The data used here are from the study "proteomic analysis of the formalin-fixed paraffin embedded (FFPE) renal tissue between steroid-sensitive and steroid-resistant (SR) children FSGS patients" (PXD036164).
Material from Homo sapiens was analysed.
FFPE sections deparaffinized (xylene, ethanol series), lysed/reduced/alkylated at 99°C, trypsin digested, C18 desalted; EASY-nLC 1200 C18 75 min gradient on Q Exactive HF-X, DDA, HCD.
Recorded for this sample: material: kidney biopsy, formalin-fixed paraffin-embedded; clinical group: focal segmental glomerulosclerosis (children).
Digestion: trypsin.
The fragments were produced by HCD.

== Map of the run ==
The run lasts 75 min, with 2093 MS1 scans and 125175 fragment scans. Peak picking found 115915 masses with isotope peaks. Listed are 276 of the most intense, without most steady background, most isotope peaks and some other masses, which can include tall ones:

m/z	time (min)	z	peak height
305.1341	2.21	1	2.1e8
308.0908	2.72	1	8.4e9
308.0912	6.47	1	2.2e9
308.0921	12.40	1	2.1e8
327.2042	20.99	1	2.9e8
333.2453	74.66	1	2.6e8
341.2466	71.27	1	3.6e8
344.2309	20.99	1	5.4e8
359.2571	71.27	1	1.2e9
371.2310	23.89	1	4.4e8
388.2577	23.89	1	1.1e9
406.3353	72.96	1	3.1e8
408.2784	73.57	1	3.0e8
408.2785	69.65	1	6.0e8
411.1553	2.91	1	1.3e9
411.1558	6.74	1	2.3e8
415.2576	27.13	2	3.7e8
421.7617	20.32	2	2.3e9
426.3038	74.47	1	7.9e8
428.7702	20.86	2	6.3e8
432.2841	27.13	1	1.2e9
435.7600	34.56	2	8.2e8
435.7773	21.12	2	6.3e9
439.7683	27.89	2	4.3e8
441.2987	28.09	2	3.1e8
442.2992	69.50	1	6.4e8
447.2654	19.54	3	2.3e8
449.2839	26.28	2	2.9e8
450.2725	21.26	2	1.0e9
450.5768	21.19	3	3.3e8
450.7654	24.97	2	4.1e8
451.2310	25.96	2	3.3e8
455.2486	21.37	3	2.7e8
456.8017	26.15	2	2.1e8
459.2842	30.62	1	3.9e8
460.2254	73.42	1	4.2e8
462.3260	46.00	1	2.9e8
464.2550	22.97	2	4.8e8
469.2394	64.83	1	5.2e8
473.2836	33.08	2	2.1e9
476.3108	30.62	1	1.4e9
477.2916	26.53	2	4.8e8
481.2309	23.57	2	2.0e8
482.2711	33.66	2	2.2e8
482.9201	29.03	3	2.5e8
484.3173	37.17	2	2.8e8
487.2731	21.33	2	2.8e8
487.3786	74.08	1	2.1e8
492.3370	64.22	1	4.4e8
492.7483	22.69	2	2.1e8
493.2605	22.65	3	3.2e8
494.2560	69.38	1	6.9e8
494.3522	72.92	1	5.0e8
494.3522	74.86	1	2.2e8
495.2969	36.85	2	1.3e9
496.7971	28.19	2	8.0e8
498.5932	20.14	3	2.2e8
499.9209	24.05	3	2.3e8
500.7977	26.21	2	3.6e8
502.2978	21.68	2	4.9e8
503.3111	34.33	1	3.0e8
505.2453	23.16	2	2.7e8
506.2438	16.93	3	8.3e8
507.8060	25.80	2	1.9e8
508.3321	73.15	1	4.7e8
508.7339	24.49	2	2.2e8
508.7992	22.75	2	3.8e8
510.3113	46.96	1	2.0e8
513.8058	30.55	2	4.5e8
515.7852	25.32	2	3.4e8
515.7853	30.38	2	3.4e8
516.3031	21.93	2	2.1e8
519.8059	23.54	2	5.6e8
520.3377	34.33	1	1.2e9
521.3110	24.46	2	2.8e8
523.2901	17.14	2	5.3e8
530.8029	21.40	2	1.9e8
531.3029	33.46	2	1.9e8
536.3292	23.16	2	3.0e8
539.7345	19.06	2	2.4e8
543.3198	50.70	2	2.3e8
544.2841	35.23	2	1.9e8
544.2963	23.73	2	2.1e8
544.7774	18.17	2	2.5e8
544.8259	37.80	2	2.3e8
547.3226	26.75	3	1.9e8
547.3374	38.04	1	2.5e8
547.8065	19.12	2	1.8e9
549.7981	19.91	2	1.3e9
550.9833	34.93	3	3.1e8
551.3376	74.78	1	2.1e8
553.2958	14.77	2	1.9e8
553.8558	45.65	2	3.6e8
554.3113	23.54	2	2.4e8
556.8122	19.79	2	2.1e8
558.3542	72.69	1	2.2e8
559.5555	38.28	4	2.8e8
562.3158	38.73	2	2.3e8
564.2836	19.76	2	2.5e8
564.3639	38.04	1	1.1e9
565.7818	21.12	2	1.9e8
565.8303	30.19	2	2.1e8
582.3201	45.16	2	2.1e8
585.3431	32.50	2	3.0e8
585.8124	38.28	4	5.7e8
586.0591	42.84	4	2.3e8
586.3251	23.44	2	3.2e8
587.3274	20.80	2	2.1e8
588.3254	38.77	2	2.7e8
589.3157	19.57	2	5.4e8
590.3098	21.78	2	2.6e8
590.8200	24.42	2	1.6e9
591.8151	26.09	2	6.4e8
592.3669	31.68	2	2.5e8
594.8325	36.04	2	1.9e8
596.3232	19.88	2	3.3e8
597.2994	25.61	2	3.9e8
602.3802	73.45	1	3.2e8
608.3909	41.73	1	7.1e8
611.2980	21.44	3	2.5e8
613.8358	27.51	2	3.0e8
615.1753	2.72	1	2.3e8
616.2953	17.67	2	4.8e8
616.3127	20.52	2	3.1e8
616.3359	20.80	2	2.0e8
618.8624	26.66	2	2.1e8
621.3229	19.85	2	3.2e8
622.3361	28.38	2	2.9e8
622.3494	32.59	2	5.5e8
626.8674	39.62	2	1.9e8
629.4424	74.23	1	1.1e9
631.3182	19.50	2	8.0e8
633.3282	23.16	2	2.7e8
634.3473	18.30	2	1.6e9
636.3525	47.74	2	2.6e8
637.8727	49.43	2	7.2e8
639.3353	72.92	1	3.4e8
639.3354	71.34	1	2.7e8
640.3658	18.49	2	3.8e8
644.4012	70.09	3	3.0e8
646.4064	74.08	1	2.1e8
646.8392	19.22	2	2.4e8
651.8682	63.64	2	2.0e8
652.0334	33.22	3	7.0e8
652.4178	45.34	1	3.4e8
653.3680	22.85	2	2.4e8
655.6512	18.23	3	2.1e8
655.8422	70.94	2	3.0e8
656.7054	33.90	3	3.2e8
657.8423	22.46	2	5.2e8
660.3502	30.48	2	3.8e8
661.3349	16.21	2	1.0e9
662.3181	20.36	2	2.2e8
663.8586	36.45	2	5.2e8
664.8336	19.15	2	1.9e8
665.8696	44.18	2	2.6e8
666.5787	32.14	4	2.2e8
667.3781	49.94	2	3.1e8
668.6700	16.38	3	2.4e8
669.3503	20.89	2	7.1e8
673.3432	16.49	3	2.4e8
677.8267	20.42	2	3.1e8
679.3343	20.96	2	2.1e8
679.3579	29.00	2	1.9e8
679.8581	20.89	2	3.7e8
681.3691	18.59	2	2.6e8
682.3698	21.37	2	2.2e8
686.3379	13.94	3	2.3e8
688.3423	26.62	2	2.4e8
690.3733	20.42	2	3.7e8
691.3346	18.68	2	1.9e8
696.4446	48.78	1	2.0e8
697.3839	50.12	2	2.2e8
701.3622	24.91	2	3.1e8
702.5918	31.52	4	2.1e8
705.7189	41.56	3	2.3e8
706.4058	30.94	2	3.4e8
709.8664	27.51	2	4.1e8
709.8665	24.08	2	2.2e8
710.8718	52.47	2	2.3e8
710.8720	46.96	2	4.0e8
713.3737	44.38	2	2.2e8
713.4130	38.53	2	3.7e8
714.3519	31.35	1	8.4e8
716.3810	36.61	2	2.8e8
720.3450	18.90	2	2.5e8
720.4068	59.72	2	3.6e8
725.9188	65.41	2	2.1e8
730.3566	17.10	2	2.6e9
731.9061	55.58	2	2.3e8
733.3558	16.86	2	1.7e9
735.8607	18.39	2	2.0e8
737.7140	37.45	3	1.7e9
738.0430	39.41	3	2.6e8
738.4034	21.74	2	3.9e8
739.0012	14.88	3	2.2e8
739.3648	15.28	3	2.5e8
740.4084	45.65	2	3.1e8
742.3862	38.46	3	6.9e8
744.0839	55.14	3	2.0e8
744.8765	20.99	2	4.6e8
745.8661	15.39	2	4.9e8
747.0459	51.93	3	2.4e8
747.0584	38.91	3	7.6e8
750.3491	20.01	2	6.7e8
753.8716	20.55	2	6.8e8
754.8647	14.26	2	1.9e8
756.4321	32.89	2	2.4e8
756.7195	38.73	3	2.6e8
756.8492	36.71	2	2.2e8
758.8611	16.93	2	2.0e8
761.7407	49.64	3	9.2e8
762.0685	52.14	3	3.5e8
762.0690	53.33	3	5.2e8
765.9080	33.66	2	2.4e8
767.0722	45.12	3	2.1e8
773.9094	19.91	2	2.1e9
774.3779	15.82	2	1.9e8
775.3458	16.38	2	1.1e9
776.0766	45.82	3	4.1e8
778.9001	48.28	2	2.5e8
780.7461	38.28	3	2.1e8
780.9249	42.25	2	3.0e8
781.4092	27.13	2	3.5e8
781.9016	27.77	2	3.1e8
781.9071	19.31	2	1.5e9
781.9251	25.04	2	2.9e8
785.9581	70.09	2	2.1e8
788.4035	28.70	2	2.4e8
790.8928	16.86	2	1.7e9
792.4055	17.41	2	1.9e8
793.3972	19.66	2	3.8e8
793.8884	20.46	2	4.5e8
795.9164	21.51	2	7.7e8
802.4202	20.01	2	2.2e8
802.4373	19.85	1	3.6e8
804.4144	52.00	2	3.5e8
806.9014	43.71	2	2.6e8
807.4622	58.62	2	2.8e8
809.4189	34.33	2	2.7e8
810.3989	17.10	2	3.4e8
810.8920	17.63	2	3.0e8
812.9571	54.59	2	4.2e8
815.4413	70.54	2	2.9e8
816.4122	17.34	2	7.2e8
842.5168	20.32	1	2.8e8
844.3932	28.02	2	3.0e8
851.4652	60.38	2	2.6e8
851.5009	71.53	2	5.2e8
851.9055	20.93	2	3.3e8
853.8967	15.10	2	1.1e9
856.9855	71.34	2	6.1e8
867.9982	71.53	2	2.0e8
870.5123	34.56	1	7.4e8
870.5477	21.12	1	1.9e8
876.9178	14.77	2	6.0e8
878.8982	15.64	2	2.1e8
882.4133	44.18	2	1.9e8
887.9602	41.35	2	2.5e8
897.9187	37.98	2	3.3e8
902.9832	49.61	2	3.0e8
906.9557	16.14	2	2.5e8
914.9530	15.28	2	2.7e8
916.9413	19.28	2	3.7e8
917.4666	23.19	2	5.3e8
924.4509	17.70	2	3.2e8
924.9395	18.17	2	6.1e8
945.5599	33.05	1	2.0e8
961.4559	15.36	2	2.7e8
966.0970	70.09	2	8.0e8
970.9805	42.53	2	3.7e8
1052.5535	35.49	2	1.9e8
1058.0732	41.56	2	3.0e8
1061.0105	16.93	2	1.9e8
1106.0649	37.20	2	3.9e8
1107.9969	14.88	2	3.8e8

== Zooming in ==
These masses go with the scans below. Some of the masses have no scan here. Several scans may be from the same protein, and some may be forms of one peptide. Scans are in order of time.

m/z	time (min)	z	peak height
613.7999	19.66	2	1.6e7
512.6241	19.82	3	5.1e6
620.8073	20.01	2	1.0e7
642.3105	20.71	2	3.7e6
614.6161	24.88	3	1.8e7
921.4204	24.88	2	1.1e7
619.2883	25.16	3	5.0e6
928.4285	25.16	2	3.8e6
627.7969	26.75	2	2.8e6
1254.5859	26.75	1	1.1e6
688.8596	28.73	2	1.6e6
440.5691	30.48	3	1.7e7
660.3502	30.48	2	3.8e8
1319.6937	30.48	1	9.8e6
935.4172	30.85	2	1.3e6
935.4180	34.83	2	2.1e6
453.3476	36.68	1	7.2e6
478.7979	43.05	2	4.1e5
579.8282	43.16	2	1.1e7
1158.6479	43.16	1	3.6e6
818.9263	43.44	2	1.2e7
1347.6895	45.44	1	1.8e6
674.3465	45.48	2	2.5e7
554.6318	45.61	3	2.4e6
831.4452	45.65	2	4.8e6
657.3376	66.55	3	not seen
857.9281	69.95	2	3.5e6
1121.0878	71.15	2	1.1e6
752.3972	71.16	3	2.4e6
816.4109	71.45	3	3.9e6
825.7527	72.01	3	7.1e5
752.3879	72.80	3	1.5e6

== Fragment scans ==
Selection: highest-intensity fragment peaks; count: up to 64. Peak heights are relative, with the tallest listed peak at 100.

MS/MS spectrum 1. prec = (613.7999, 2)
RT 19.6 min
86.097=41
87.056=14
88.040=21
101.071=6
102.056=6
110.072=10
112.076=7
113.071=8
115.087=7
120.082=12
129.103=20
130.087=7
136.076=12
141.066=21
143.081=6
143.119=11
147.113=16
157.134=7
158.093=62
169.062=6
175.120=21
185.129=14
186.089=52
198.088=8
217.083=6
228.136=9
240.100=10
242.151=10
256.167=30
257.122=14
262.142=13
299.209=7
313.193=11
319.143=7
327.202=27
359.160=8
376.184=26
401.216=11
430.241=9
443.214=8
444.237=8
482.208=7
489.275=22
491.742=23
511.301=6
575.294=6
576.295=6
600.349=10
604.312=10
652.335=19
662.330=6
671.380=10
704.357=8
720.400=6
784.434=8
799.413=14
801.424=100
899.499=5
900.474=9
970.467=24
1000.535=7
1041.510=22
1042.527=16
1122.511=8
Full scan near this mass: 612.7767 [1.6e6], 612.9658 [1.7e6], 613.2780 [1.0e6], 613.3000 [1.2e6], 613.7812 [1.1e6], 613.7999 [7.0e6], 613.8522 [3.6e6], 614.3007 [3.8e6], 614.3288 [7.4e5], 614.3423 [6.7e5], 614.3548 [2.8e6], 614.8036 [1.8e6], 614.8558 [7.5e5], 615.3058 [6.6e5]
Fragment matches:
147.113	y1
262.142	y2
376.184	y3
489.275	y4
652.335	y5
799.413	y6
970.467	y8
1041.510	y9
186.089	b2
257.122	b3
129.103	y1-H2O
130.087	y1-NH3
359.160	y3-NH3
169.062	b2-NH3
240.100	b3-NH3
87.056	a1
158.093	a2
115.087	internal AA-CO
143.081	internal AA
228.136	internal IN
319.143	internal GNF
482.208	internal GNFY
86.097	immonium L/I
88.040	immonium D
120.082	immonium F
136.076	immonium Y
Proposed peptide: NAAGNFYINDK
Estimated confidence: 99%
From: Delta-1-pyrroline-5-carboxylate dehydrogenase, mitochondrial (ALDH4A1, P30038)

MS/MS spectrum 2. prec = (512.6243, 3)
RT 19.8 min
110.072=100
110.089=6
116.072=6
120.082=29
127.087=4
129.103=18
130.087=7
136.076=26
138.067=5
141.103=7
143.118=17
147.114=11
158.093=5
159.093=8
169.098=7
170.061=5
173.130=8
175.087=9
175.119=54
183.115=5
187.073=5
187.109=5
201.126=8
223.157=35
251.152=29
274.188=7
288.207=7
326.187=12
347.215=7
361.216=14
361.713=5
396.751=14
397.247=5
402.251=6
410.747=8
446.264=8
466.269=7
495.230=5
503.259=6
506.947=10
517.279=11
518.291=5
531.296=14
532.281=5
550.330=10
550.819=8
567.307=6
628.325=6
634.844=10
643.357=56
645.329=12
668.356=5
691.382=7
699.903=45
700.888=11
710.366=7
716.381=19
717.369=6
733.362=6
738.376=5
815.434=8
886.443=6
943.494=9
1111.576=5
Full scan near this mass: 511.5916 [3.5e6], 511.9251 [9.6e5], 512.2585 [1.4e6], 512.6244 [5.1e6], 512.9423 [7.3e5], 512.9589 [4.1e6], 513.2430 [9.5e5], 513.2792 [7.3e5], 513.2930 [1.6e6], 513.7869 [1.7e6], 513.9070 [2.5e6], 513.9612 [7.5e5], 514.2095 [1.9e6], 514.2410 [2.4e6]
Fragment matches:
175.119	y1
517.279	y4
645.329	y5
716.381	y6
815.434	y7
943.494	y8
643.357	y10^2
699.903	y11^2
251.152	b2
361.216	b5^2
410.747	b6^2
446.264	b7^2
567.307	b9^2
158.093	y1-NH3
634.844	y10-NH3^2
691.382	y11-NH3^2
223.157	a2
506.947	precursor-NH3^3
110.072	immonium H
159.093	immonium W
Proposed peptide: HLWK[Dimethyl]QVAQNLDR
Estimated confidence: 90%
From: Delta-1-pyrroline-5-carboxylate dehydrogenase, mitochondrial (ALDH4A1, P30038)

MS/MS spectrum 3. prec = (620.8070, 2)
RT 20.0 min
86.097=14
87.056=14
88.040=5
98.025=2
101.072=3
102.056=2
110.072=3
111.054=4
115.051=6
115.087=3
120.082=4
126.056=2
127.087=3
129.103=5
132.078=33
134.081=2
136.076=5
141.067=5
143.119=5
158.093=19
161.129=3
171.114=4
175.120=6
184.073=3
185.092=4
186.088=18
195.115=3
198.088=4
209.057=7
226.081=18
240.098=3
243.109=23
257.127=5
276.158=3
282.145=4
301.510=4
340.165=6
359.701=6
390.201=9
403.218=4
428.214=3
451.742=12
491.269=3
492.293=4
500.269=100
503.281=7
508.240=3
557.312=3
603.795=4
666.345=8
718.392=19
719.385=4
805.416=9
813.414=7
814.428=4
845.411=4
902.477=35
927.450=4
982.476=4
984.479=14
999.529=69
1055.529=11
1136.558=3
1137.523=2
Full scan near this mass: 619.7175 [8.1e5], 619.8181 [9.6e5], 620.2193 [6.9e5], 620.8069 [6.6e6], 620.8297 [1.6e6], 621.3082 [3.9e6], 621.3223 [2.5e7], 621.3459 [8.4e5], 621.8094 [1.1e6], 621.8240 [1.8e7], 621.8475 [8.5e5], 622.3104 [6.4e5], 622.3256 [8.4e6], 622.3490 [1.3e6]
Fragment matches: no ion series assigned
Proposed peptide: unknown

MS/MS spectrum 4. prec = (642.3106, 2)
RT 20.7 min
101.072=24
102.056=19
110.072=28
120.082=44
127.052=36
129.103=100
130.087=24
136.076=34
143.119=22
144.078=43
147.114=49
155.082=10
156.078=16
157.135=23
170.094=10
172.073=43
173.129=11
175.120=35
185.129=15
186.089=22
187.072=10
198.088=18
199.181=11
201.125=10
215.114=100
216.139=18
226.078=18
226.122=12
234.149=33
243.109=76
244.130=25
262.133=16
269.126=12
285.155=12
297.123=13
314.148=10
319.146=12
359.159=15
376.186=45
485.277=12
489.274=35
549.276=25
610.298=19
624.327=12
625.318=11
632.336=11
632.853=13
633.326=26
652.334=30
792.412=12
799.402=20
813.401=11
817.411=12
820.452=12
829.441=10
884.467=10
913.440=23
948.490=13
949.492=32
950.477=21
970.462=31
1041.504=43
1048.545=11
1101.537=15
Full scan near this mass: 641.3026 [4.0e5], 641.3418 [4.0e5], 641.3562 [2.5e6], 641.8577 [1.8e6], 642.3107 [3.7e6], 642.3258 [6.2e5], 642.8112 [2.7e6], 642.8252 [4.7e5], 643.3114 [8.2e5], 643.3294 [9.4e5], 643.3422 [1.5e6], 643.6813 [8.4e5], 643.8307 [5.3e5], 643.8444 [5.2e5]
Relative to scan 1, the neutral mass is about 57.02 Da heavier. The peaks in common include that scan's y1, y3, y4, y5, y6, y8 and y9. Shifted by that mass: scan 1's b2 to 243.109, b3 to 314.148.
Fragment matches:
147.114	y1
376.186	y3
489.274	y4
652.334	y5
799.402	y6
913.440	y7
970.462	y8
1041.504	y9
172.073	b1
243.109	b2
314.148	b3
129.103	y1-H2O
130.087	y1-NH3
244.130	y2-H2O
359.159	y3-NH3
297.123	b3-NH3
144.078	a1
215.114	a2
120.082	immonium F
136.076	immonium Y
Proposed peptide: [Carbamidomethyl]-NAAGNFYINDK
Estimated confidence: 85%
From: Delta-1-pyrroline-5-carboxylate dehydrogenase, mitochondrial (ALDH4A1, P30038)

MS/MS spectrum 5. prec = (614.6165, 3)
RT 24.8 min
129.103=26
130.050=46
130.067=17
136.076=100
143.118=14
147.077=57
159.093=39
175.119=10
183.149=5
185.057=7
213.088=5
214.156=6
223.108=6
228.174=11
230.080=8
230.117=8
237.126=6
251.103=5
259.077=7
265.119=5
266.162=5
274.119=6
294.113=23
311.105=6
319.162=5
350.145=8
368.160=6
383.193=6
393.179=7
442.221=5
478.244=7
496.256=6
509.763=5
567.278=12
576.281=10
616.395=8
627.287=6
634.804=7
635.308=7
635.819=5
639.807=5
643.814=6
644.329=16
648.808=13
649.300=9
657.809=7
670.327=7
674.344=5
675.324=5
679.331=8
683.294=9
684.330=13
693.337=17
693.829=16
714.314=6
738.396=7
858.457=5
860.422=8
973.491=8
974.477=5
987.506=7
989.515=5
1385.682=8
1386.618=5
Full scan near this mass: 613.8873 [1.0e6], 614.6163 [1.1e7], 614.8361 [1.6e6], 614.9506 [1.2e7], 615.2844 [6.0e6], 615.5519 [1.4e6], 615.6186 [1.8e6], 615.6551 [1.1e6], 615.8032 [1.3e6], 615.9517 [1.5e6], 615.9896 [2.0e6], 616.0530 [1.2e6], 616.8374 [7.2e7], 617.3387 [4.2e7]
Fragment matches:
147.077	y1
294.113	y2
368.160	b3
496.256	b4
576.281	b10^2
657.809	b11^2
1385.682	b12
693.337	b12^2
130.050	y1-NH3
230.117	y2-CH4SO
393.179	y3-CH4SO
714.314	y6-CH4SO
213.088	b2-H2O
350.145	b3-H2O
478.244	b4-H2O
860.422	b8-H2O
567.278	b10-H2O^2
648.808	b11-H2O^2
649.300	b11-NH3^2
684.330	b12-H2O^2
223.108	internal SY-CO
251.103	internal SY
266.162	internal HK
274.119	internal WS
311.105	internal YM[Oxidation]
383.193	internal PLGD
136.076	immonium Y
159.093	immonium W
Proposed peptide: ETHKPLGDWSYAYM[Oxidation]Q
Estimated confidence: 99%
From: Delta-1-pyrroline-5-carboxylate dehydrogenase, mitochondrial (ALDH4A1, P30038)

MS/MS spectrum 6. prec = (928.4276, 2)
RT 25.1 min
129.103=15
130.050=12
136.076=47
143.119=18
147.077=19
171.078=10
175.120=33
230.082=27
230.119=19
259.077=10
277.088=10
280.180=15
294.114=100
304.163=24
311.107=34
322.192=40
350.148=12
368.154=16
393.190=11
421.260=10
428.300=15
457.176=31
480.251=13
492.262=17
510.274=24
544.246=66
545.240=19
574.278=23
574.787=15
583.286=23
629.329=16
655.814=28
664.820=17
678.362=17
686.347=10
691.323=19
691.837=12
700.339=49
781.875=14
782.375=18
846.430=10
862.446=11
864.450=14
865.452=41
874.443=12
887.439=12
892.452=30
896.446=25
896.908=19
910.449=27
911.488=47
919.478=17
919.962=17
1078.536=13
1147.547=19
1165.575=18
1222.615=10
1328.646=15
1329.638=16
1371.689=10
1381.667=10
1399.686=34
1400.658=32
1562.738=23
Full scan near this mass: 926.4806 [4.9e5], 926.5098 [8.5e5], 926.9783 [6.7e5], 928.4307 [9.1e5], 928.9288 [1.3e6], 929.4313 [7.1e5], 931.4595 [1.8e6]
Compared with scan 5, this peptide measures about 14.01 Da heavier. The peaks in common include scan 5's b3, y1 and y2. Shifted by that mass, divided by the ion's charge: scan 5's b4 to 510.274, b10^2 to 583.286, b11^2 to 664.820, b12 to 1399.686, b12^2 to 700.339.
Fragment matches:
147.077	y1
294.114	y2
457.176	y3
368.154	b3
510.274	b4
892.452	b8
1078.536	b9
1165.575	b10
583.286	b10^2
1328.646	b11
664.820	b11^2
1399.686	b12
700.339	b12^2
1562.738	b13
781.875	b13^2
130.050	y1-NH3
277.088	y2-NH3
350.148	b3-H2O
492.262	b4-H2O
874.443	b8-H2O
1147.547	b10-H2O
574.278	b10-H2O^2
655.814	b11-H2O^2
1381.667	b12-H2O
691.323	b12-H2O^2
691.837	b12-NH3^2
280.180	internal HK[Methyl]
311.107	internal YM[Oxidation]
136.076	immonium Y
782.375	b13^2+i
1329.638	b11+i
Proposed peptide: ETHK[Methyl]PLGDWSYAYM[Oxidation]Q
Estimated confidence: 90%
From: Delta-1-pyrroline-5-carboxylate dehydrogenase, mitochondrial (ALDH4A1, P30038)

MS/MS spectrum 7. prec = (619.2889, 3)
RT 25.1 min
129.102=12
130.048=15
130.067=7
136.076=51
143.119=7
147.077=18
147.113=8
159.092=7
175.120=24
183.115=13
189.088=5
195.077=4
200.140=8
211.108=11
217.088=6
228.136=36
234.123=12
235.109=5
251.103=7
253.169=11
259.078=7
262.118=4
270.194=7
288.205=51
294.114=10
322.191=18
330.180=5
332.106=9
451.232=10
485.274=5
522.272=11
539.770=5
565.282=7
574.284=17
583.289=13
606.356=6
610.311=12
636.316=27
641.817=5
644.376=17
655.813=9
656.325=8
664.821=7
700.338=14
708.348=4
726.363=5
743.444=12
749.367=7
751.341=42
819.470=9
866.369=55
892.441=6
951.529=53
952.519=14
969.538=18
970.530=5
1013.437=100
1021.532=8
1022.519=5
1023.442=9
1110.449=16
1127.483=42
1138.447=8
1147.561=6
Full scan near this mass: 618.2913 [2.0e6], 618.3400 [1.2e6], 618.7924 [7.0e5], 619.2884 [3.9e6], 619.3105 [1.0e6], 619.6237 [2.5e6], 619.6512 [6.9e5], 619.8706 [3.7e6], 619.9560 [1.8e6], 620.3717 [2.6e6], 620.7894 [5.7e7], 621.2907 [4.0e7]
Fragment matches:
147.077	y1
294.114	y2
539.770	b9^2
583.289	b10^2
664.821	b11^2
700.338	b12^2
130.048	y1-NH3
1147.561	b10-H2O
574.284	b10-H2O^2
655.813	b11-H2O^2
136.076	immonium Y
159.092	immonium W
Proposed peptide: E[Methyl]THKPLGDWSYAYM[Oxidation]Q
Estimated confidence: 35%
Alternative assignments: ETHK[Methyl]PLGDWSYAYM[Oxidation]Q (25%); ETHKPLGD[Methyl]WSYAYM[Oxidation]Q (5%)
From: Delta-1-pyrroline-5-carboxylate dehydrogenase, mitochondrial (ALDH4A1, P30038), if the peptide is right

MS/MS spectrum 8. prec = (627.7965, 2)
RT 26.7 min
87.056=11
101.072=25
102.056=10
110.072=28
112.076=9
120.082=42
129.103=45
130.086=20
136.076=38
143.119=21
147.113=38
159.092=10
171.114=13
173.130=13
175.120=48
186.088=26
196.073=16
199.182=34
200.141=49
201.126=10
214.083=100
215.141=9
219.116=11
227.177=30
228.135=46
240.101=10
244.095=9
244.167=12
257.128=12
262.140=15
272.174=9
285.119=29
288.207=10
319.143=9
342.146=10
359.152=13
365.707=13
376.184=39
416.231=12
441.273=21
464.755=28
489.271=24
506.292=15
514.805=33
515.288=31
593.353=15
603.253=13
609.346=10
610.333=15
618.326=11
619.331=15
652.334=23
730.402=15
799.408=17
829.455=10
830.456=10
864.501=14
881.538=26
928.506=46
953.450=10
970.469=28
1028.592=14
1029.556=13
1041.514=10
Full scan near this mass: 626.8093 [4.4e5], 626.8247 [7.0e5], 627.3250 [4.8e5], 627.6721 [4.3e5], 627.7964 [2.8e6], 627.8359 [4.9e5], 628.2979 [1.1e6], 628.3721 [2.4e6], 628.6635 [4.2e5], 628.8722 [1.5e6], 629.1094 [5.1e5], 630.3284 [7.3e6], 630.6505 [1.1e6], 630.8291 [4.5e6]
Relative to scan 1, the neutral mass is about 27.99 Da heavier. Shared peaks include scan 1's y1, y2, y3, y4, y5, y6, y8 and y9. Shifted by that mass: scan 1's b2 to 214.083, b3 to 285.119.
Fragment matches:
147.113	y1
262.140	y2
376.184	y3
489.271	y4
652.334	y5
799.408	y6
970.469	y8
1041.514	y9
214.083	b2
285.119	b3
342.146	b4
603.253	b6
129.103	y1-H2O
130.086	y1-NH3
359.152	y3-NH3
953.450	y8-NH3
196.073	b2-H2O
186.088	a2
257.128	a3
319.143	internal GNF
87.056	immonium N
120.082	immonium F
136.076	immonium Y
Proposed peptide: [Formyl]-NAAGNFYINDK
Estimated confidence: 90%
From: Delta-1-pyrroline-5-carboxylate dehydrogenase, mitochondrial (ALDH4A1, P30038)

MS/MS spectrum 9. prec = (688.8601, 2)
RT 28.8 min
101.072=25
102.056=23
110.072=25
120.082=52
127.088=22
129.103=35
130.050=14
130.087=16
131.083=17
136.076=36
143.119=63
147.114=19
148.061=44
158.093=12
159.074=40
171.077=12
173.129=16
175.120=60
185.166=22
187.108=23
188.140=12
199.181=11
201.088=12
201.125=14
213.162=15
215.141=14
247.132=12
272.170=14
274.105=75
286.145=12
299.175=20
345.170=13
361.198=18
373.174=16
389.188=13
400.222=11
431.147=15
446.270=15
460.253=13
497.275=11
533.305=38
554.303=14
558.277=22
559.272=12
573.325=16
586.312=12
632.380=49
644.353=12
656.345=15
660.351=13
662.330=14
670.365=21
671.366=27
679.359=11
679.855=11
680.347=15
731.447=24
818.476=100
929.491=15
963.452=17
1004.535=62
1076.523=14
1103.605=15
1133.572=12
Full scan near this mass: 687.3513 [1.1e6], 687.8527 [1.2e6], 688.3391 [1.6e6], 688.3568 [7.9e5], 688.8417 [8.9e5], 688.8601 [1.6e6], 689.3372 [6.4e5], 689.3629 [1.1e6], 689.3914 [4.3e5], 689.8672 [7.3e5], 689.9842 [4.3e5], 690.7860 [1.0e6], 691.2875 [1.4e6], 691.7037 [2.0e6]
Fragment matches:
175.120	y1
446.270	y4
533.305	y5
632.380	y6
731.447	y7
818.476	y8
1004.535	y9
1103.605	y10
159.074	b2
274.105	b3
373.174	b4
158.093	y1-NH3
131.083	a2
679.855	precursor-H2O^2
680.347	precursor-NH3^2
Proposed peptide: SADVE[Carbamidomethyl]SVVSGTLR
Estimated confidence: 90%
From: Delta-1-pyrroline-5-carboxylate dehydrogenase, mitochondrial (ALDH4A1, P30038)

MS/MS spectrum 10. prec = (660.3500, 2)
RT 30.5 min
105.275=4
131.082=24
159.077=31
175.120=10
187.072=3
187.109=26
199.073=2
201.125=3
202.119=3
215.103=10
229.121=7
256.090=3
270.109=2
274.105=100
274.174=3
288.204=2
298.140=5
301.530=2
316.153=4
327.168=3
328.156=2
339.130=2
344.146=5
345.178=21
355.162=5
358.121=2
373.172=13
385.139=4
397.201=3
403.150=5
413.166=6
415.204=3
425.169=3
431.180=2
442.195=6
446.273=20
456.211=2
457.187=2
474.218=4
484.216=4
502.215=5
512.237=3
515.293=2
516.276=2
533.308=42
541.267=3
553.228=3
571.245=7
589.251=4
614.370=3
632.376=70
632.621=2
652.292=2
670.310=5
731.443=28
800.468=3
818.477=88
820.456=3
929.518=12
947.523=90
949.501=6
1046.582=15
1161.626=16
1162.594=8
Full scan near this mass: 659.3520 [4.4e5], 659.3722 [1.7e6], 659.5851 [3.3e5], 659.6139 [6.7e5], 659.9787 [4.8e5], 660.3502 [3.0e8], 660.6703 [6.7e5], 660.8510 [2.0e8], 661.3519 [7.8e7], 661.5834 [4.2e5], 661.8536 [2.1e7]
Compared with scan 9, the neutral mass is about 57.02 Da lighter. The peaks in common include that scan's b3, b4, y1, y4, y5, y6, y7 and y8. Shifted by that mass: scan 9's y9 to 947.523, y10 to 1046.582.
Fragment matches:
175.120	y1
288.204	y2
446.273	y4
533.308	y5
632.376	y6
731.443	y7
818.477	y8
947.523	y9
1046.582	y10
1161.626	y11
159.077	b2
274.105	b3
373.172	b4
502.215	b5
589.251	b6
515.293	y5-H2O
516.276	y5-NH3
614.370	y6-H2O
800.468	y8-H2O
929.518	y9-H2O
256.090	b3-H2O
355.162	b4-H2O
571.245	b6-H2O
670.310	b7-H2O
131.082	a2
345.178	a4
474.218	a5
187.072	internal AD
187.109	internal SV
201.125	internal VE-CO
215.103	internal DV
229.121	internal VE
298.140	internal VES-H2O
316.153	internal VES
344.146	internal DVE
431.180	internal DVES
Proposed peptide: SADVESVVSGTLR
Estimated confidence: 99%
From: Delta-1-pyrroline-5-carboxylate dehydrogenase, mitochondrial (ALDH4A1, P30038)

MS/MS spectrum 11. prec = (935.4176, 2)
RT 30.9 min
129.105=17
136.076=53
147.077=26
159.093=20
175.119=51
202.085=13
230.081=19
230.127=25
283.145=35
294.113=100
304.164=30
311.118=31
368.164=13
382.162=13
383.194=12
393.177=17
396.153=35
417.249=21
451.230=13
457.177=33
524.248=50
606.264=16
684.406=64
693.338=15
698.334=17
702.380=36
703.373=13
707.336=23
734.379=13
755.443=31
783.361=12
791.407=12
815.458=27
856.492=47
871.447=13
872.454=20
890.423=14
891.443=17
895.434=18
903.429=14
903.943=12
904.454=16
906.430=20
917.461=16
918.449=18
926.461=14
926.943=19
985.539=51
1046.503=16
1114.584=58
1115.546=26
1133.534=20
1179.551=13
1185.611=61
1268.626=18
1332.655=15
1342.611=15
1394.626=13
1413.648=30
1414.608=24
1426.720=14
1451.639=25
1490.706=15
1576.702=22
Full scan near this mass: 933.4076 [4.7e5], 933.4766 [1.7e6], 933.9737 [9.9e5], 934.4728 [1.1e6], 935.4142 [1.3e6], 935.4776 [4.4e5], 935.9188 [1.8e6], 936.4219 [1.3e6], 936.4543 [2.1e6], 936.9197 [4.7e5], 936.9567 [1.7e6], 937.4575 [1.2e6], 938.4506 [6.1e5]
Compared with scan 5, this peptide measures about 27.99 Da heavier. The peaks in common include that scan's y1 and y2. Shifted by that mass: scan 5's b3 to 396.153, b4 to 524.248, b12 to 1413.648.
Fragment matches:
147.077	y1
294.113	y2
457.177	y3
396.153	b3
524.248	b4
734.379	b6
791.407	b7
906.430	b8
1179.551	b10
1342.611	b11
1413.648	b12
1576.702	b13
393.177	y3-CH4SO
383.194	internal PLGD
136.076	immonium Y
159.093	immonium W
Proposed peptide: [Formyl]-ETHKPLGDWSYAYM[Oxidation]Q
Estimated confidence: 60%
Alternative assignments: ETHK[Formyl]PLGDWSYAYM[Oxidation]Q (25%); ET[Formyl]HKPLGDWSYAYM[Oxidation]Q (5%)
From: Delta-1-pyrroline-5-carboxylate dehydrogenase, mitochondrial (ALDH4A1, P30038)

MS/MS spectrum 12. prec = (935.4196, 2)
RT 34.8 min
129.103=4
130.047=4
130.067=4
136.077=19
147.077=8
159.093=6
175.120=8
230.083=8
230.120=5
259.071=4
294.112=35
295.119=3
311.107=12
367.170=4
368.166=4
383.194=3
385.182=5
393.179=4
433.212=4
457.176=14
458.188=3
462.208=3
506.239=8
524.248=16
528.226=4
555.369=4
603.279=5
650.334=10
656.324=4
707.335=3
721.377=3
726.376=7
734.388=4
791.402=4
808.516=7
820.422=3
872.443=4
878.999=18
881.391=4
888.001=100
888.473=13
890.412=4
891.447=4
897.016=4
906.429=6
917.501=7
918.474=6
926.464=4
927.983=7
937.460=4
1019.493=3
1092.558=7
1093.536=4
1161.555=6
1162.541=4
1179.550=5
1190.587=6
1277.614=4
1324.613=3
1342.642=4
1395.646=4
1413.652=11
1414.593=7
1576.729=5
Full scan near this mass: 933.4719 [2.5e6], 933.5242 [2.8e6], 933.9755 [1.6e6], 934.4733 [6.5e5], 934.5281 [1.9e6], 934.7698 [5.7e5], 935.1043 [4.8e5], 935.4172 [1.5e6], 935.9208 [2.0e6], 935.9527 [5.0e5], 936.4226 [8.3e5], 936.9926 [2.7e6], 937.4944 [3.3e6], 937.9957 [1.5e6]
Relative to scan 5, the neutral mass is about 28.00 Da heavier. Recurring here: that scan's y1 and y2. Moved by the same mass, divided by the ion's charge: scan 5's b4 to 524.248, b12 to 1413.652, b12^2 to 707.335.
Fragment matches:
147.077	y1
294.112	y2
457.176	y3
524.248	b4
734.388	b6
791.402	b7
906.429	b8
1179.550	b10
1413.652	b12
707.335	b12^2
1576.729	b13
393.179	y3-CH4SO
506.239	b4-H2O
603.279	b5-H2O
1161.555	b10-H2O
1324.613	b11-H2O
1395.646	b12-H2O
383.194	internal PLGD
136.077	immonium Y
159.093	immonium W
Proposed peptide: ETHK[Formyl]PLGDWSYAYM[Oxidation]Q
Estimated confidence: 85%
Alternative assignments: [Formyl]-ETHKPLGDWSYAYM[Oxidation]Q (5%)
From: Delta-1-pyrroline-5-carboxylate dehydrogenase, mitochondrial (ALDH4A1, P30038)

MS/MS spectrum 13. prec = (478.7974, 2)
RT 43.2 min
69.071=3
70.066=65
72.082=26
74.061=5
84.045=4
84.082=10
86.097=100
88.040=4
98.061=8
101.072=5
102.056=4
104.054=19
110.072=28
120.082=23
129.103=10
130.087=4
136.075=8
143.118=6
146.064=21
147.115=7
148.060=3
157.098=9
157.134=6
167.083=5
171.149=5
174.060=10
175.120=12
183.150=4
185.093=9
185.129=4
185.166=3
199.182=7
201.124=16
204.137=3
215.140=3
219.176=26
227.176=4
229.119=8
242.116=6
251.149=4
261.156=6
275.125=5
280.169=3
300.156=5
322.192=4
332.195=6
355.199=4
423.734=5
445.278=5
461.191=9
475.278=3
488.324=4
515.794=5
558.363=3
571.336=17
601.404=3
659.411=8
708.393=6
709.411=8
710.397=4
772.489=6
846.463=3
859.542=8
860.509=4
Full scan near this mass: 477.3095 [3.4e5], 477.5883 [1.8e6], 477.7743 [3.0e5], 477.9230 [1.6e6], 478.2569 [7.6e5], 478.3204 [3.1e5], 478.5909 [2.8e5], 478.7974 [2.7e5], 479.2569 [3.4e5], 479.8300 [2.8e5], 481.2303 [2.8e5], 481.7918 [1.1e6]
Fragment matches:
147.115	y1
204.137	y2
261.156	y3
332.195	y4
445.278	y5
558.363	y6
659.411	y7
772.489	y8
859.542	y9
185.093	b2
129.103	y1-H2O
130.087	y1-NH3
167.083	b2-H2O
280.169	b3-H2O
157.098	a2
70.066	immonium P
74.061	immonium T
84.082	immonium K-NH3
86.097	immonium L/I
Proposed peptide: PSLTILAGGK
Estimated confidence: 99%
From: Delta-1-pyrroline-5-carboxylate dehydrogenase, mitochondrial (ALDH4A1, P30038)

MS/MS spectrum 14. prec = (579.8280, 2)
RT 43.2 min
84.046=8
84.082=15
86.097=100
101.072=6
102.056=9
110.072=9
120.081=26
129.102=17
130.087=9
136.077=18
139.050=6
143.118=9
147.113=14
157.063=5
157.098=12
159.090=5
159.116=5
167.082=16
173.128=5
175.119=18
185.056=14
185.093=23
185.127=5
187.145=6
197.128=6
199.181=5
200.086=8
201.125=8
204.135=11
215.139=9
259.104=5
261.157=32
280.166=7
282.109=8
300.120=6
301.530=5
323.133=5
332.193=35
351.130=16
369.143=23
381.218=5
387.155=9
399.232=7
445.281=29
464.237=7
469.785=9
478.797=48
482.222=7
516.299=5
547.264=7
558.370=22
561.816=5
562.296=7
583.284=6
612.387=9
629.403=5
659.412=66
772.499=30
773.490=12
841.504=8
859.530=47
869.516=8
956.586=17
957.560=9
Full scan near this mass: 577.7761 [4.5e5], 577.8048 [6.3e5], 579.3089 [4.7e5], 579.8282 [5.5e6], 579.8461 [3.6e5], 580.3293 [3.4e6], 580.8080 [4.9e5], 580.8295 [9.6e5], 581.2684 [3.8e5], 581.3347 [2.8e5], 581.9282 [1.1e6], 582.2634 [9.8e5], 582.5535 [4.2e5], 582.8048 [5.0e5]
Relative to scan 13, the neutral mass is about 202.06 Da heavier. The peaks in common include scan 13's y2, y3, y4, y5, y6, y7, y8 and y9. Shifted by that mass: that scan's b2 to 387.155 (b4 here).
Fragment matches:
147.113	y1
204.135	y2
261.157	y3
332.193	y4
445.281	y5
558.370	y6
659.412	y7
772.499	y8
859.530	y9
956.586	y10
478.797	y10^2
300.120	b3
387.155	b4
129.102	y1-H2O
130.087	y1-NH3
841.504	y9-H2O
469.785	y10-H2O^2
185.056	b2-H2O
282.109	b3-H2O
369.143	b4-H2O
482.222	b5-H2O
583.284	b6-H2O
157.098	internal SP-CO
167.082	internal SP-H2O
173.128	internal SL-CO
185.093	internal SP
187.145	internal LT-CO
197.128	internal LT-H2O
201.125	internal SL
215.139	internal LT
84.082	immonium K-NH3
86.097	immonium L/I
Proposed peptide: [Formyl]-SSPSLTILAGGK
Estimated confidence: 85%
From: Delta-1-pyrroline-5-carboxylate dehydrogenase, mitochondrial (ALDH4A1, P30038)

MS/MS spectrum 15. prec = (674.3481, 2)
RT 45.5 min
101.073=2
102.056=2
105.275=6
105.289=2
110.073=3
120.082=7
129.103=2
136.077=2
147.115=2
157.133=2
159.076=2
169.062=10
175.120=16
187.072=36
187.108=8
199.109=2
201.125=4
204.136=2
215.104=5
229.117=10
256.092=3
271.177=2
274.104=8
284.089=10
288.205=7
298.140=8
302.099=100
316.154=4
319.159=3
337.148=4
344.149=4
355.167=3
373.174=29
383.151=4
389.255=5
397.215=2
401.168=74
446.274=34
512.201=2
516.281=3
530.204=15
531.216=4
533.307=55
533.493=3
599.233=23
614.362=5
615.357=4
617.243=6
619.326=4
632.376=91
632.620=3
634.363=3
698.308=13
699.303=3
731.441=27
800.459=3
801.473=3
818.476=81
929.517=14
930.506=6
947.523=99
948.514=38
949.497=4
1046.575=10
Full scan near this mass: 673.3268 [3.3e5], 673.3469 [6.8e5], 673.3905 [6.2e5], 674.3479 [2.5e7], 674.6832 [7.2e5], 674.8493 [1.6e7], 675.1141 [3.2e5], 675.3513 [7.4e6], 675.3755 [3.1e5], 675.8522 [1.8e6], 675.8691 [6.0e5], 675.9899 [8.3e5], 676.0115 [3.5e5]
Relative to scan 10, this peptide measures about 28.00 Da heavier. Recurring here: scan 10's y1, y2, y4, y5, y6, y7, y8 and y9. Moved by the same mass: that scan's b2 to 187.072, b3 to 302.099, b4 to 401.168, b6 to 617.243.
Fragment matches:
175.120	y1
288.205	y2
389.255	y3
446.274	y4
533.307	y5
632.376	y6
731.441	y7
818.476	y8
947.523	y9
187.072	b2
302.099	b3
401.168	b4
617.243	b6
271.177	y2-NH3
516.281	y5-NH3
614.362	y6-H2O
800.459	y8-H2O
929.517	y9-H2O
169.062	b2-H2O
284.089	b3-H2O
512.201	b5-H2O
599.233	b6-H2O
698.308	b7-H2O
159.076	a2
274.104	a3
373.174	a4
187.108	internal SV
201.125	internal VE-CO
215.104	internal DV
229.117	internal VE
298.140	internal VES-H2O
316.154	internal VES
344.149	internal DVE
102.056	immonium E
Proposed peptide: [Formyl]-SADVESVVSGTLR
Estimated confidence: 90%
From: Delta-1-pyrroline-5-carboxylate dehydrogenase, mitochondrial (ALDH4A1, P30038)

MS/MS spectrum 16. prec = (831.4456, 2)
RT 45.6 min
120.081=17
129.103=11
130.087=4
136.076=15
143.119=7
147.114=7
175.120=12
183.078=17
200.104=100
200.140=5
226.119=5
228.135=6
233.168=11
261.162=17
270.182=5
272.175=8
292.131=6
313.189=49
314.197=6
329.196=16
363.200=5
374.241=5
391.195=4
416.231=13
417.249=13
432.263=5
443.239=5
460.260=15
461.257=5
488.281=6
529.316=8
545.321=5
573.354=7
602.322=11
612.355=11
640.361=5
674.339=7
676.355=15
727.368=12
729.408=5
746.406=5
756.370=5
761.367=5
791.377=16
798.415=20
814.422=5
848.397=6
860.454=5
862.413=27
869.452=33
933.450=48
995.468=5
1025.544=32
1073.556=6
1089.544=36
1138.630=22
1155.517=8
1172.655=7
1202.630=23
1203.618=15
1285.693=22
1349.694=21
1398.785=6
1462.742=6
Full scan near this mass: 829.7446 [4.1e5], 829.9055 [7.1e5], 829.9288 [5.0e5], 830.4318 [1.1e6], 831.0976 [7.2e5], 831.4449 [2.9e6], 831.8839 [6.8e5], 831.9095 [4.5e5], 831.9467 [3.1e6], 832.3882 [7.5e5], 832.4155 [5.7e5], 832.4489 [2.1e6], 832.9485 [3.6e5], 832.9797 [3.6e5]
Fragment matches:
175.120	y1
272.175	y2
329.196	y3
416.231	y4
529.316	y5
676.355	y6
791.377	y7
862.413	y8
933.450	y9
1089.544	y10
1202.630	y11
1349.694	y12
200.104	b2
313.189	b3
460.260	b4
573.354	b5
612.355	y6-CH4SO
798.415	y8-CH4SO
869.452	y9-CH4SO
1025.544	y10-CH4SO
1138.630	y11-CH4SO
1285.693	y12-CH4SO
1398.785	y13-CH4SO
183.078	b2-NH3
443.239	b4-NH3
432.263	a4
200.140	internal K[Formyl]A-CO
228.135	internal K[Formyl]A
233.168	internal IF-CO
261.162	internal IF
270.182	internal LK[Formyl]
120.081	immonium F
Proposed peptide: AQIFLK[Formyl]AADM[Oxidation]LSGPR
Estimated confidence: 90%
From: Delta-1-pyrroline-5-carboxylate dehydrogenase, mitochondrial (ALDH4A1, P30038)

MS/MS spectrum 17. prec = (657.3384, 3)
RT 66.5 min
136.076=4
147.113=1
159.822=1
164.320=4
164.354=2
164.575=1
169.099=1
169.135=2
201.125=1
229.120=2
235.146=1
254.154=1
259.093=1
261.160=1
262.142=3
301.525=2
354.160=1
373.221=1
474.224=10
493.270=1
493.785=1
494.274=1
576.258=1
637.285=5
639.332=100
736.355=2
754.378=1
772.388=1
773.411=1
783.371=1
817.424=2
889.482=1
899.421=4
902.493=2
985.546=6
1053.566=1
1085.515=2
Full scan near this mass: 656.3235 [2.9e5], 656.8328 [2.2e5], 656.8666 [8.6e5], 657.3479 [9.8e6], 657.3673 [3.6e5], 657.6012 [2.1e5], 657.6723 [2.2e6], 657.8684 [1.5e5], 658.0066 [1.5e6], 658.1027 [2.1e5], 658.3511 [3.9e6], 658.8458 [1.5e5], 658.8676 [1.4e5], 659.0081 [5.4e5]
Fragment matches:
147.113	y1
262.142	y2
474.224	y4
637.285	y5
736.355	y6
899.421	y7
1085.515	y9
259.093	b2
576.258	b5
772.388	b7
354.160	b3-H2O
754.378	b7-H2O
1053.566	b10-H2O
136.076	immonium Y
Proposed peptide: EEIFGPVLSVYVYPDDK
Estimated confidence: 99%
From: Delta-1-pyrroline-5-carboxylate dehydrogenase, mitochondrial (ALDH4A1, P30038)

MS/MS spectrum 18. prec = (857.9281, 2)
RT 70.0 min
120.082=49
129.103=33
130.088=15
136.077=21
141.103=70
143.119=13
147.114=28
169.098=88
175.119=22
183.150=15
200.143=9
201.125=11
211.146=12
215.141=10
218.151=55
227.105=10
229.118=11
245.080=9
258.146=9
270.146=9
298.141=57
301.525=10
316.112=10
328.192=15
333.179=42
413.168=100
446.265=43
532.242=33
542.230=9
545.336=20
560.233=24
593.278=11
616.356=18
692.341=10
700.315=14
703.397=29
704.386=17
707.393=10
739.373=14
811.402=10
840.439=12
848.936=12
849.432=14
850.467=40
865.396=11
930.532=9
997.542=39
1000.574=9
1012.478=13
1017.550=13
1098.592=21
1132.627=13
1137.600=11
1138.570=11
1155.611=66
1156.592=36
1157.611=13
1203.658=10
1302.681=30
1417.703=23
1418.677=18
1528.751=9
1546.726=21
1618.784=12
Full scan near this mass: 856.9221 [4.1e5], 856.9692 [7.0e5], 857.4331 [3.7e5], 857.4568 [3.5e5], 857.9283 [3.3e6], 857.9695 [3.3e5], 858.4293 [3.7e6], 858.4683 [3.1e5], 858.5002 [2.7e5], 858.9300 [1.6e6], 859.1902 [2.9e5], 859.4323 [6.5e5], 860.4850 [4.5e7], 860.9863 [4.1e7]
Fragment matches:
147.114	y1
218.151	y2
333.179	y3
446.265	y4
545.336	y5
703.397	y7
850.467	y8
997.542	y9
1098.592	y10
1155.611	y11
1302.681	y12
1417.703	y13
1546.726	y14
169.098	b2
298.141	b3
413.168	b4
560.233	b5
129.103	y1-H2O
130.088	y1-NH3
201.125	y2-NH3
1137.600	y11-H2O
1138.570	y11-NH3
1528.751	y14-H2O
542.230	b5-H2O
141.103	a2
270.146	a3
532.242	a5
229.118	internal ID
245.080	internal ED
258.146	internal SAV
120.082	immonium F
Proposed peptide: PAEDFGTFFSAVIDAK
Estimated confidence: 99%
From: Delta-1-pyrroline-5-carboxylate dehydrogenase, mitochondrial (ALDH4A1, P30038)

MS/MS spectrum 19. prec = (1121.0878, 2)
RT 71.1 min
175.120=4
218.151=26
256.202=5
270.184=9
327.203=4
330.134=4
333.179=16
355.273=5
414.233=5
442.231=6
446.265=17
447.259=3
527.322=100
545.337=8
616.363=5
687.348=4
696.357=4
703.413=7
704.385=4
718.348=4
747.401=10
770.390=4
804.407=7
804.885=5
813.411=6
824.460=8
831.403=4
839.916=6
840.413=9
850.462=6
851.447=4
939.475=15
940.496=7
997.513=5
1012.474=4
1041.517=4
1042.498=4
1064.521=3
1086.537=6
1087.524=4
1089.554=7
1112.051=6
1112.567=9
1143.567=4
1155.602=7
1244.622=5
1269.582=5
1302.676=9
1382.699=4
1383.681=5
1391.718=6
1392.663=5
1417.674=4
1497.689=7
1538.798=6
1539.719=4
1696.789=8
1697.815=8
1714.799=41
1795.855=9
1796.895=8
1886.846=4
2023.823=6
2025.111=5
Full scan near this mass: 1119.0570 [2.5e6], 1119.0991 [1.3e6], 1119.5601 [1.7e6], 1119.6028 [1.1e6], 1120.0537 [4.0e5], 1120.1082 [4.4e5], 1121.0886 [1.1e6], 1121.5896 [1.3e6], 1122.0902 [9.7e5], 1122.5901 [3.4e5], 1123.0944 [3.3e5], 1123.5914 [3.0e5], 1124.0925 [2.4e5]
Against scan 18, this peptide measures about 526.32 Da heavier. Shared peaks include scan 18's y2, y3, y4, y5, y8, y11, y12 and y13. Shifted by that mass: scan 18's b3 to 824.460 (b8 here), b4 to 939.475 (b9 here), b5 to 1086.537 (b10 here).
Fragment matches:
218.151	y2
333.179	y3
446.265	y4
545.337	y5
616.363	y6
850.462	y8
1155.602	y11
1302.676	y12
1417.674	y13
1714.799	y16
1886.846	y18
1064.521	y20^2
256.202	b2
355.273	b3
527.322	b5
824.460	b8
939.475	b9
1086.537	b10
1143.567	b11
1244.622	b12
696.357	b13^2
813.411	b15^2
1696.789	b16
1795.855	b17
1697.815	y16-NH3
687.348	b13-H2O^2
804.885	b15-NH3^2
839.916	b16-H2O^2
840.413	b16-NH3^2
1112.051	precursor-H2O^2
1112.567	precursor-NH3^2
414.233	internal K[Methyl]VGD
Proposed peptide: IK[Methyl]VGDPAEDFGTFFSAVIDAK
Estimated confidence: 90%
From: Delta-1-pyrroline-5-carboxylate dehydrogenase, mitochondrial (ALDH4A1, P30038)

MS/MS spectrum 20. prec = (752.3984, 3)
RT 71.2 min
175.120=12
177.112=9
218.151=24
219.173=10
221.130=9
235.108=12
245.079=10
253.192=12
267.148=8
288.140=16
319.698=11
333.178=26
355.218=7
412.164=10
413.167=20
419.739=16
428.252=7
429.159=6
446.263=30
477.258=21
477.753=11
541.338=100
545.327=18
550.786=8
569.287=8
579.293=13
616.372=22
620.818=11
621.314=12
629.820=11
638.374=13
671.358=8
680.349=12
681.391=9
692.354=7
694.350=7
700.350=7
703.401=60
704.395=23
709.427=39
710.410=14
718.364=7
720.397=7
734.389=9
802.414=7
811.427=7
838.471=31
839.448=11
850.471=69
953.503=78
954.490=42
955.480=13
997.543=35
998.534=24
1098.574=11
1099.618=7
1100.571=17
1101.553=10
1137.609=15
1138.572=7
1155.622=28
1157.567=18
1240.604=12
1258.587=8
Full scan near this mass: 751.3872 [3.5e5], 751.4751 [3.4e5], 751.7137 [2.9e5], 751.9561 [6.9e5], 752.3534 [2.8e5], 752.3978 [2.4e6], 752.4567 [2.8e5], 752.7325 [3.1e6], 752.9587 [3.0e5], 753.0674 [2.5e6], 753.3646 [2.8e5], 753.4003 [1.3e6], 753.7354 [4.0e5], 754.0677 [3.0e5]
Relative to scan 19, the neutral mass is about 14.01 Da heavier. The peaks in common include that scan's y2, y3, y4, y5, y6, y8 and y11. Moved by the same mass: that scan's b5 to 541.338, b8 to 838.471, b9 to 953.503, b10 to 1100.571, b11 to 1157.567.
Fragment matches:
218.151	y2
333.178	y3
446.263	y4
545.327	y5
616.372	y6
703.401	y7
850.471	y8
997.543	y9
1098.574	y10
1155.622	y11
541.338	b5
319.698	b6^2
709.427	b7
355.218	b7^2
838.471	b8
419.739	b8^2
953.503	b9
477.258	b9^2
1100.571	b10
550.786	b10^2
1157.567	b11
579.293	b11^2
629.820	b12^2
428.252	y4-H2O
1137.609	y11-H2O
1138.572	y11-NH3
700.350	y13-H2O^2
253.192	b2-NH3
1240.604	b12-H2O
620.818	b12-H2O^2
621.314	b12-NH3^2
694.350	b13-H2O^2
235.108	internal FS
245.079	internal ED
413.167	internal DPAE
Proposed peptide: IK[Dimethyl]VGDPAEDFGTFFSAVIDAK
Estimated confidence: 85%
From: Delta-1-pyrroline-5-carboxylate dehydrogenase, mitochondrial (ALDH4A1, P30038)

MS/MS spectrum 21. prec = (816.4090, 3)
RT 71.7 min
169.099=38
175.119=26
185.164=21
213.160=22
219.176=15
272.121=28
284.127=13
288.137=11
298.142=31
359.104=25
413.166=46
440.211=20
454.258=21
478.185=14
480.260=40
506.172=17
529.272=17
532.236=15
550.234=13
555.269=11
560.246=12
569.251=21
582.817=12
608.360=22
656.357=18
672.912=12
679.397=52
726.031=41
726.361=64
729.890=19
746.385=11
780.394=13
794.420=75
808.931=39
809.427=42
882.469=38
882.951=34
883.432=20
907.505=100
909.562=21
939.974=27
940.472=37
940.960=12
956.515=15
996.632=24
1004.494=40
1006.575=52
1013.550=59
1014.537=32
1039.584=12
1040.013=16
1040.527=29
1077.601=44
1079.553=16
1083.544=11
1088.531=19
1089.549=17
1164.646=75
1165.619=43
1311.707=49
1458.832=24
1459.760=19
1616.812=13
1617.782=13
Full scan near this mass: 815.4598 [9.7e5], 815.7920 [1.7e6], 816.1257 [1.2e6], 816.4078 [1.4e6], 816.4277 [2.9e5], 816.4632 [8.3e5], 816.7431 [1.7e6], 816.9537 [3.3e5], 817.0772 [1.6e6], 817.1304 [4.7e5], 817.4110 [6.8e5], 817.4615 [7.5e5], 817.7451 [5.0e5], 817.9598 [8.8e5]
Fragment matches:
175.119	y1
480.260	y4
608.360	y5
679.397	y6
794.420	y7
907.505	y8
454.258	y8^2
1006.575	y9
1077.601	y10
1164.646	y11
582.817	y11^2
1311.707	y12
656.357	y12^2
729.890	y13^2
1616.812	y15
808.931	y15^2
882.469	y16^2
939.974	y17^2
1004.494	y18^2
1040.013	y19^2
1088.531	y20^2
726.031	y20^3
272.121	b3
440.211	b5
569.251	b6
1079.553	y20-H2O^2
169.099	internal PA
185.164	internal VI-CO
213.160	internal VI
284.127	internal DPA
298.142	internal PAE
413.166	internal DPAE
726.361	y20^3+i
809.427	y15^2+i
940.472	y17^2+i
Proposed peptide: VGDPAEDFGTFFSAVIDAKSFAR
Estimated confidence: 99%
From: Delta-1-pyrroline-5-carboxylate dehydrogenase, mitochondrial (ALDH4A1, P30038)

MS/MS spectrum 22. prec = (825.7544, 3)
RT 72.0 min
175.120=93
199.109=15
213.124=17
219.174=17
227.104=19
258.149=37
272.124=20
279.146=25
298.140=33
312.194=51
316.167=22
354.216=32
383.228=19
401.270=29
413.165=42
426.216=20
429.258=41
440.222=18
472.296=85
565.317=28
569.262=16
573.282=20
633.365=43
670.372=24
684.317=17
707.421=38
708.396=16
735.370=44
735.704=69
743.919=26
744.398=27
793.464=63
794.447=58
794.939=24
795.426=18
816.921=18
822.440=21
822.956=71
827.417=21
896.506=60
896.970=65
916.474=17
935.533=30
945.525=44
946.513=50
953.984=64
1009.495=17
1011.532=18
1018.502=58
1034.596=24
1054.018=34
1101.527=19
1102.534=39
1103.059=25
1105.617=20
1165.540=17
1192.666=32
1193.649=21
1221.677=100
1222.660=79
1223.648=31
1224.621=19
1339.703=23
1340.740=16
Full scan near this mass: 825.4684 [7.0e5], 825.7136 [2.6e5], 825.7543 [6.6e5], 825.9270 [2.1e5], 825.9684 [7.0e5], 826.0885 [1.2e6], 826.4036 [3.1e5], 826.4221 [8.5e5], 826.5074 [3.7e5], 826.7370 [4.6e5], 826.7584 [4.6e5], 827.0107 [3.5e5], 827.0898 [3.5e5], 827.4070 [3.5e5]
Compared with scan 21, this peptide measures about 28.04 Da heavier. Shared peaks include scan 21's b3, b5, b6 and y1. Moved by the same mass: scan 21's y6 to 707.421, y7 to 822.440, y8 to 935.533, y9 to 1034.596, y10 to 1105.617.
Fragment matches:
175.120	y1
707.421	y6
354.216	y6^2
822.440	y7
935.533	y8
1034.596	y9
1105.617	y10
1192.666	y11
670.372	y12^2
743.919	y13^2
822.956	y15^2
953.984	y17^2
1018.502	y18^2
1054.018	y19^2
1102.534	y20^2
735.370	y20^3
272.124	b3
440.222	b5
569.262	b6
1009.495	y18-H2O^2
298.140	internal PAE
413.165	internal DPAE
735.704	y20^3+i
Proposed peptide: VGDPAEDFGTFFSAVIDAK[Dimethyl]SFAR
Estimated confidence: 85%
From: Delta-1-pyrroline-5-carboxylate dehydrogenase, mitochondrial (ALDH4A1, P30038)

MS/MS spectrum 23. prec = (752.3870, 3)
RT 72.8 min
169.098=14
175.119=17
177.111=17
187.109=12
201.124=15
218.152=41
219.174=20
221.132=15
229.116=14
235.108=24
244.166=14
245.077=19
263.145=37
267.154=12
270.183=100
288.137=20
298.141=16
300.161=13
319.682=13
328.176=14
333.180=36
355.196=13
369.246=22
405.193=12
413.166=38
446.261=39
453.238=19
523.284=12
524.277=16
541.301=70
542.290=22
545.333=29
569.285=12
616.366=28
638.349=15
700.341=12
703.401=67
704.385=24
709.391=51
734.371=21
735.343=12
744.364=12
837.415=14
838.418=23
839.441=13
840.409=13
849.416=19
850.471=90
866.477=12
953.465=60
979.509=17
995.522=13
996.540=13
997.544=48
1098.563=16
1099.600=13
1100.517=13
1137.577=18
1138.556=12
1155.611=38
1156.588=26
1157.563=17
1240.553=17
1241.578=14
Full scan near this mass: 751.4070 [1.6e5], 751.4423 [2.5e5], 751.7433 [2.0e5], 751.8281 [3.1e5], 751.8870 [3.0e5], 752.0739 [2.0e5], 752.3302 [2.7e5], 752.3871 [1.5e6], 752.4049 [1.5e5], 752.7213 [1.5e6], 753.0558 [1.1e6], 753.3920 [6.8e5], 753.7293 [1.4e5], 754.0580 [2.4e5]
The same precursor as scan 20, but 2 min later. A modification may sit on another residue here, which would move the fragments between the two sites. The peaks in common include scan 20's y4, y5, y6, y7, y8, y9, y10 and y11.
Fragment matches:
218.152	y2
333.180	y3
446.261	y4
545.333	y5
616.366	y6
703.401	y7
850.471	y8
997.544	y9
1098.563	y10
1155.611	y11
270.183	b2
369.246	b3
541.301	b5
638.349	b6
319.682	b6^2
709.391	b7
355.196	b7^2
838.418	b8
953.465	b9
1100.517	b10
1157.563	b11
201.124	y2-NH3
979.509	y9-H2O
1137.577	y11-H2O
700.341	y13-H2O^2
849.416	y16-NH3^2
523.284	b5-H2O
524.277	b5-NH3
1241.578	b12-NH3
169.098	internal PA
235.108	internal FS
245.077	internal ED
298.141	internal PAE
413.166	internal DPAE
Proposed peptide: [Formyl]-IKVGDPAEDFGTFFSAVIDAK
Estimated confidence: 85%
From: Delta-1-pyrroline-5-carboxylate dehydrogenase, mitochondrial (ALDH4A1, P30038)

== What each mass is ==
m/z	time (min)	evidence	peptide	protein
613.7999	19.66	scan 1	NAAGNFYINDK	ALDH4A1
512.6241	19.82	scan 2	HLWK[Dimethyl]QVAQNLDR	ALDH4A1
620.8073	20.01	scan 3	unknown	-
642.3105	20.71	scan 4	[Carbamidomethyl]-NAAGNFYINDK	ALDH4A1
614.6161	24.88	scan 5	ETHKPLGDWSYAYM[Oxidation]Q	ALDH4A1
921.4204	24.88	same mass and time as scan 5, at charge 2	ETHKPLGDWSYAYM[Oxidation]Q	ALDH4A1
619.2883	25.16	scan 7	E[Methyl]THKPLGDWSYAYM[Oxidation]Q (only a guess)	ALDH4A1, if the peptide is right
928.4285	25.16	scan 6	ETHK[Methyl]PLGDWSYAYM[Oxidation]Q	ALDH4A1
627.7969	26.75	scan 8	[Formyl]-NAAGNFYINDK	ALDH4A1
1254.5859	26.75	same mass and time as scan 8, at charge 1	[Formyl]-NAAGNFYINDK	ALDH4A1
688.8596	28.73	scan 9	SADVE[Carbamidomethyl]SVVSGTLR	ALDH4A1
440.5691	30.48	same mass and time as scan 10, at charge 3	SADVESVVSGTLR	ALDH4A1
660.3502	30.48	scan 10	SADVESVVSGTLR	ALDH4A1
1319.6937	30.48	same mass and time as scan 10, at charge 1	SADVESVVSGTLR	ALDH4A1
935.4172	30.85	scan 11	[Formyl]-ETHKPLGDWSYAYM[Oxidation]Q (site uncertain)	ALDH4A1
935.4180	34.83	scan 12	ETHK[Formyl]PLGDWSYAYM[Oxidation]Q (site uncertain)	ALDH4A1
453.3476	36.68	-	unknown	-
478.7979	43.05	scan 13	PSLTILAGGK	ALDH4A1
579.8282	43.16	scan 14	[Formyl]-SSPSLTILAGGK	ALDH4A1
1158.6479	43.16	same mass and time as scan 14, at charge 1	[Formyl]-SSPSLTILAGGK	ALDH4A1
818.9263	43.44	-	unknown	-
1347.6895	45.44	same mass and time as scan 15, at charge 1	[Formyl]-SADVESVVSGTLR	ALDH4A1
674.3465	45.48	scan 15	[Formyl]-SADVESVVSGTLR	ALDH4A1
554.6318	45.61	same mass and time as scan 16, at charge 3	AQIFLK[Formyl]AADM[Oxidation]LSGPR	ALDH4A1
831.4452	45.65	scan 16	AQIFLK[Formyl]AADM[Oxidation]LSGPR	ALDH4A1
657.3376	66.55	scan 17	EEIFGPVLSVYVYPDDK	ALDH4A1
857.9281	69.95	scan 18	PAEDFGTFFSAVIDAK	ALDH4A1
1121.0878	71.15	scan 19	IK[Methyl]VGDPAEDFGTFFSAVIDAK	ALDH4A1
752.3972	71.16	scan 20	IK[Dimethyl]VGDPAEDFGTFFSAVIDAK	ALDH4A1
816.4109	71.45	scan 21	VGDPAEDFGTFFSAVIDAKSFAR	ALDH4A1
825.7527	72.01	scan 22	VGDPAEDFGTFFSAVIDAK[Dimethyl]SFAR	ALDH4A1
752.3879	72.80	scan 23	[Formyl]-IKVGDPAEDFGTFFSAVIDAK	ALDH4A1

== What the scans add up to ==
- Scans 1, 2, 4, 5, 6, 8, 9, 10, 11, 12, 13, 14, 15, 16, 17, 18, 19, 20, 21, 22 and 23: 11 peptides of Delta-1-pyrroline-5-carboxylate dehydrogenase, mitochondrial (ALDH4A1, P30038). These scans cover residues 125-139, 293-304, 326-338, 375-399, 409-420, 446-462, 499-509 and 549-563 of its 563 residues. Scan 7 may belong here too.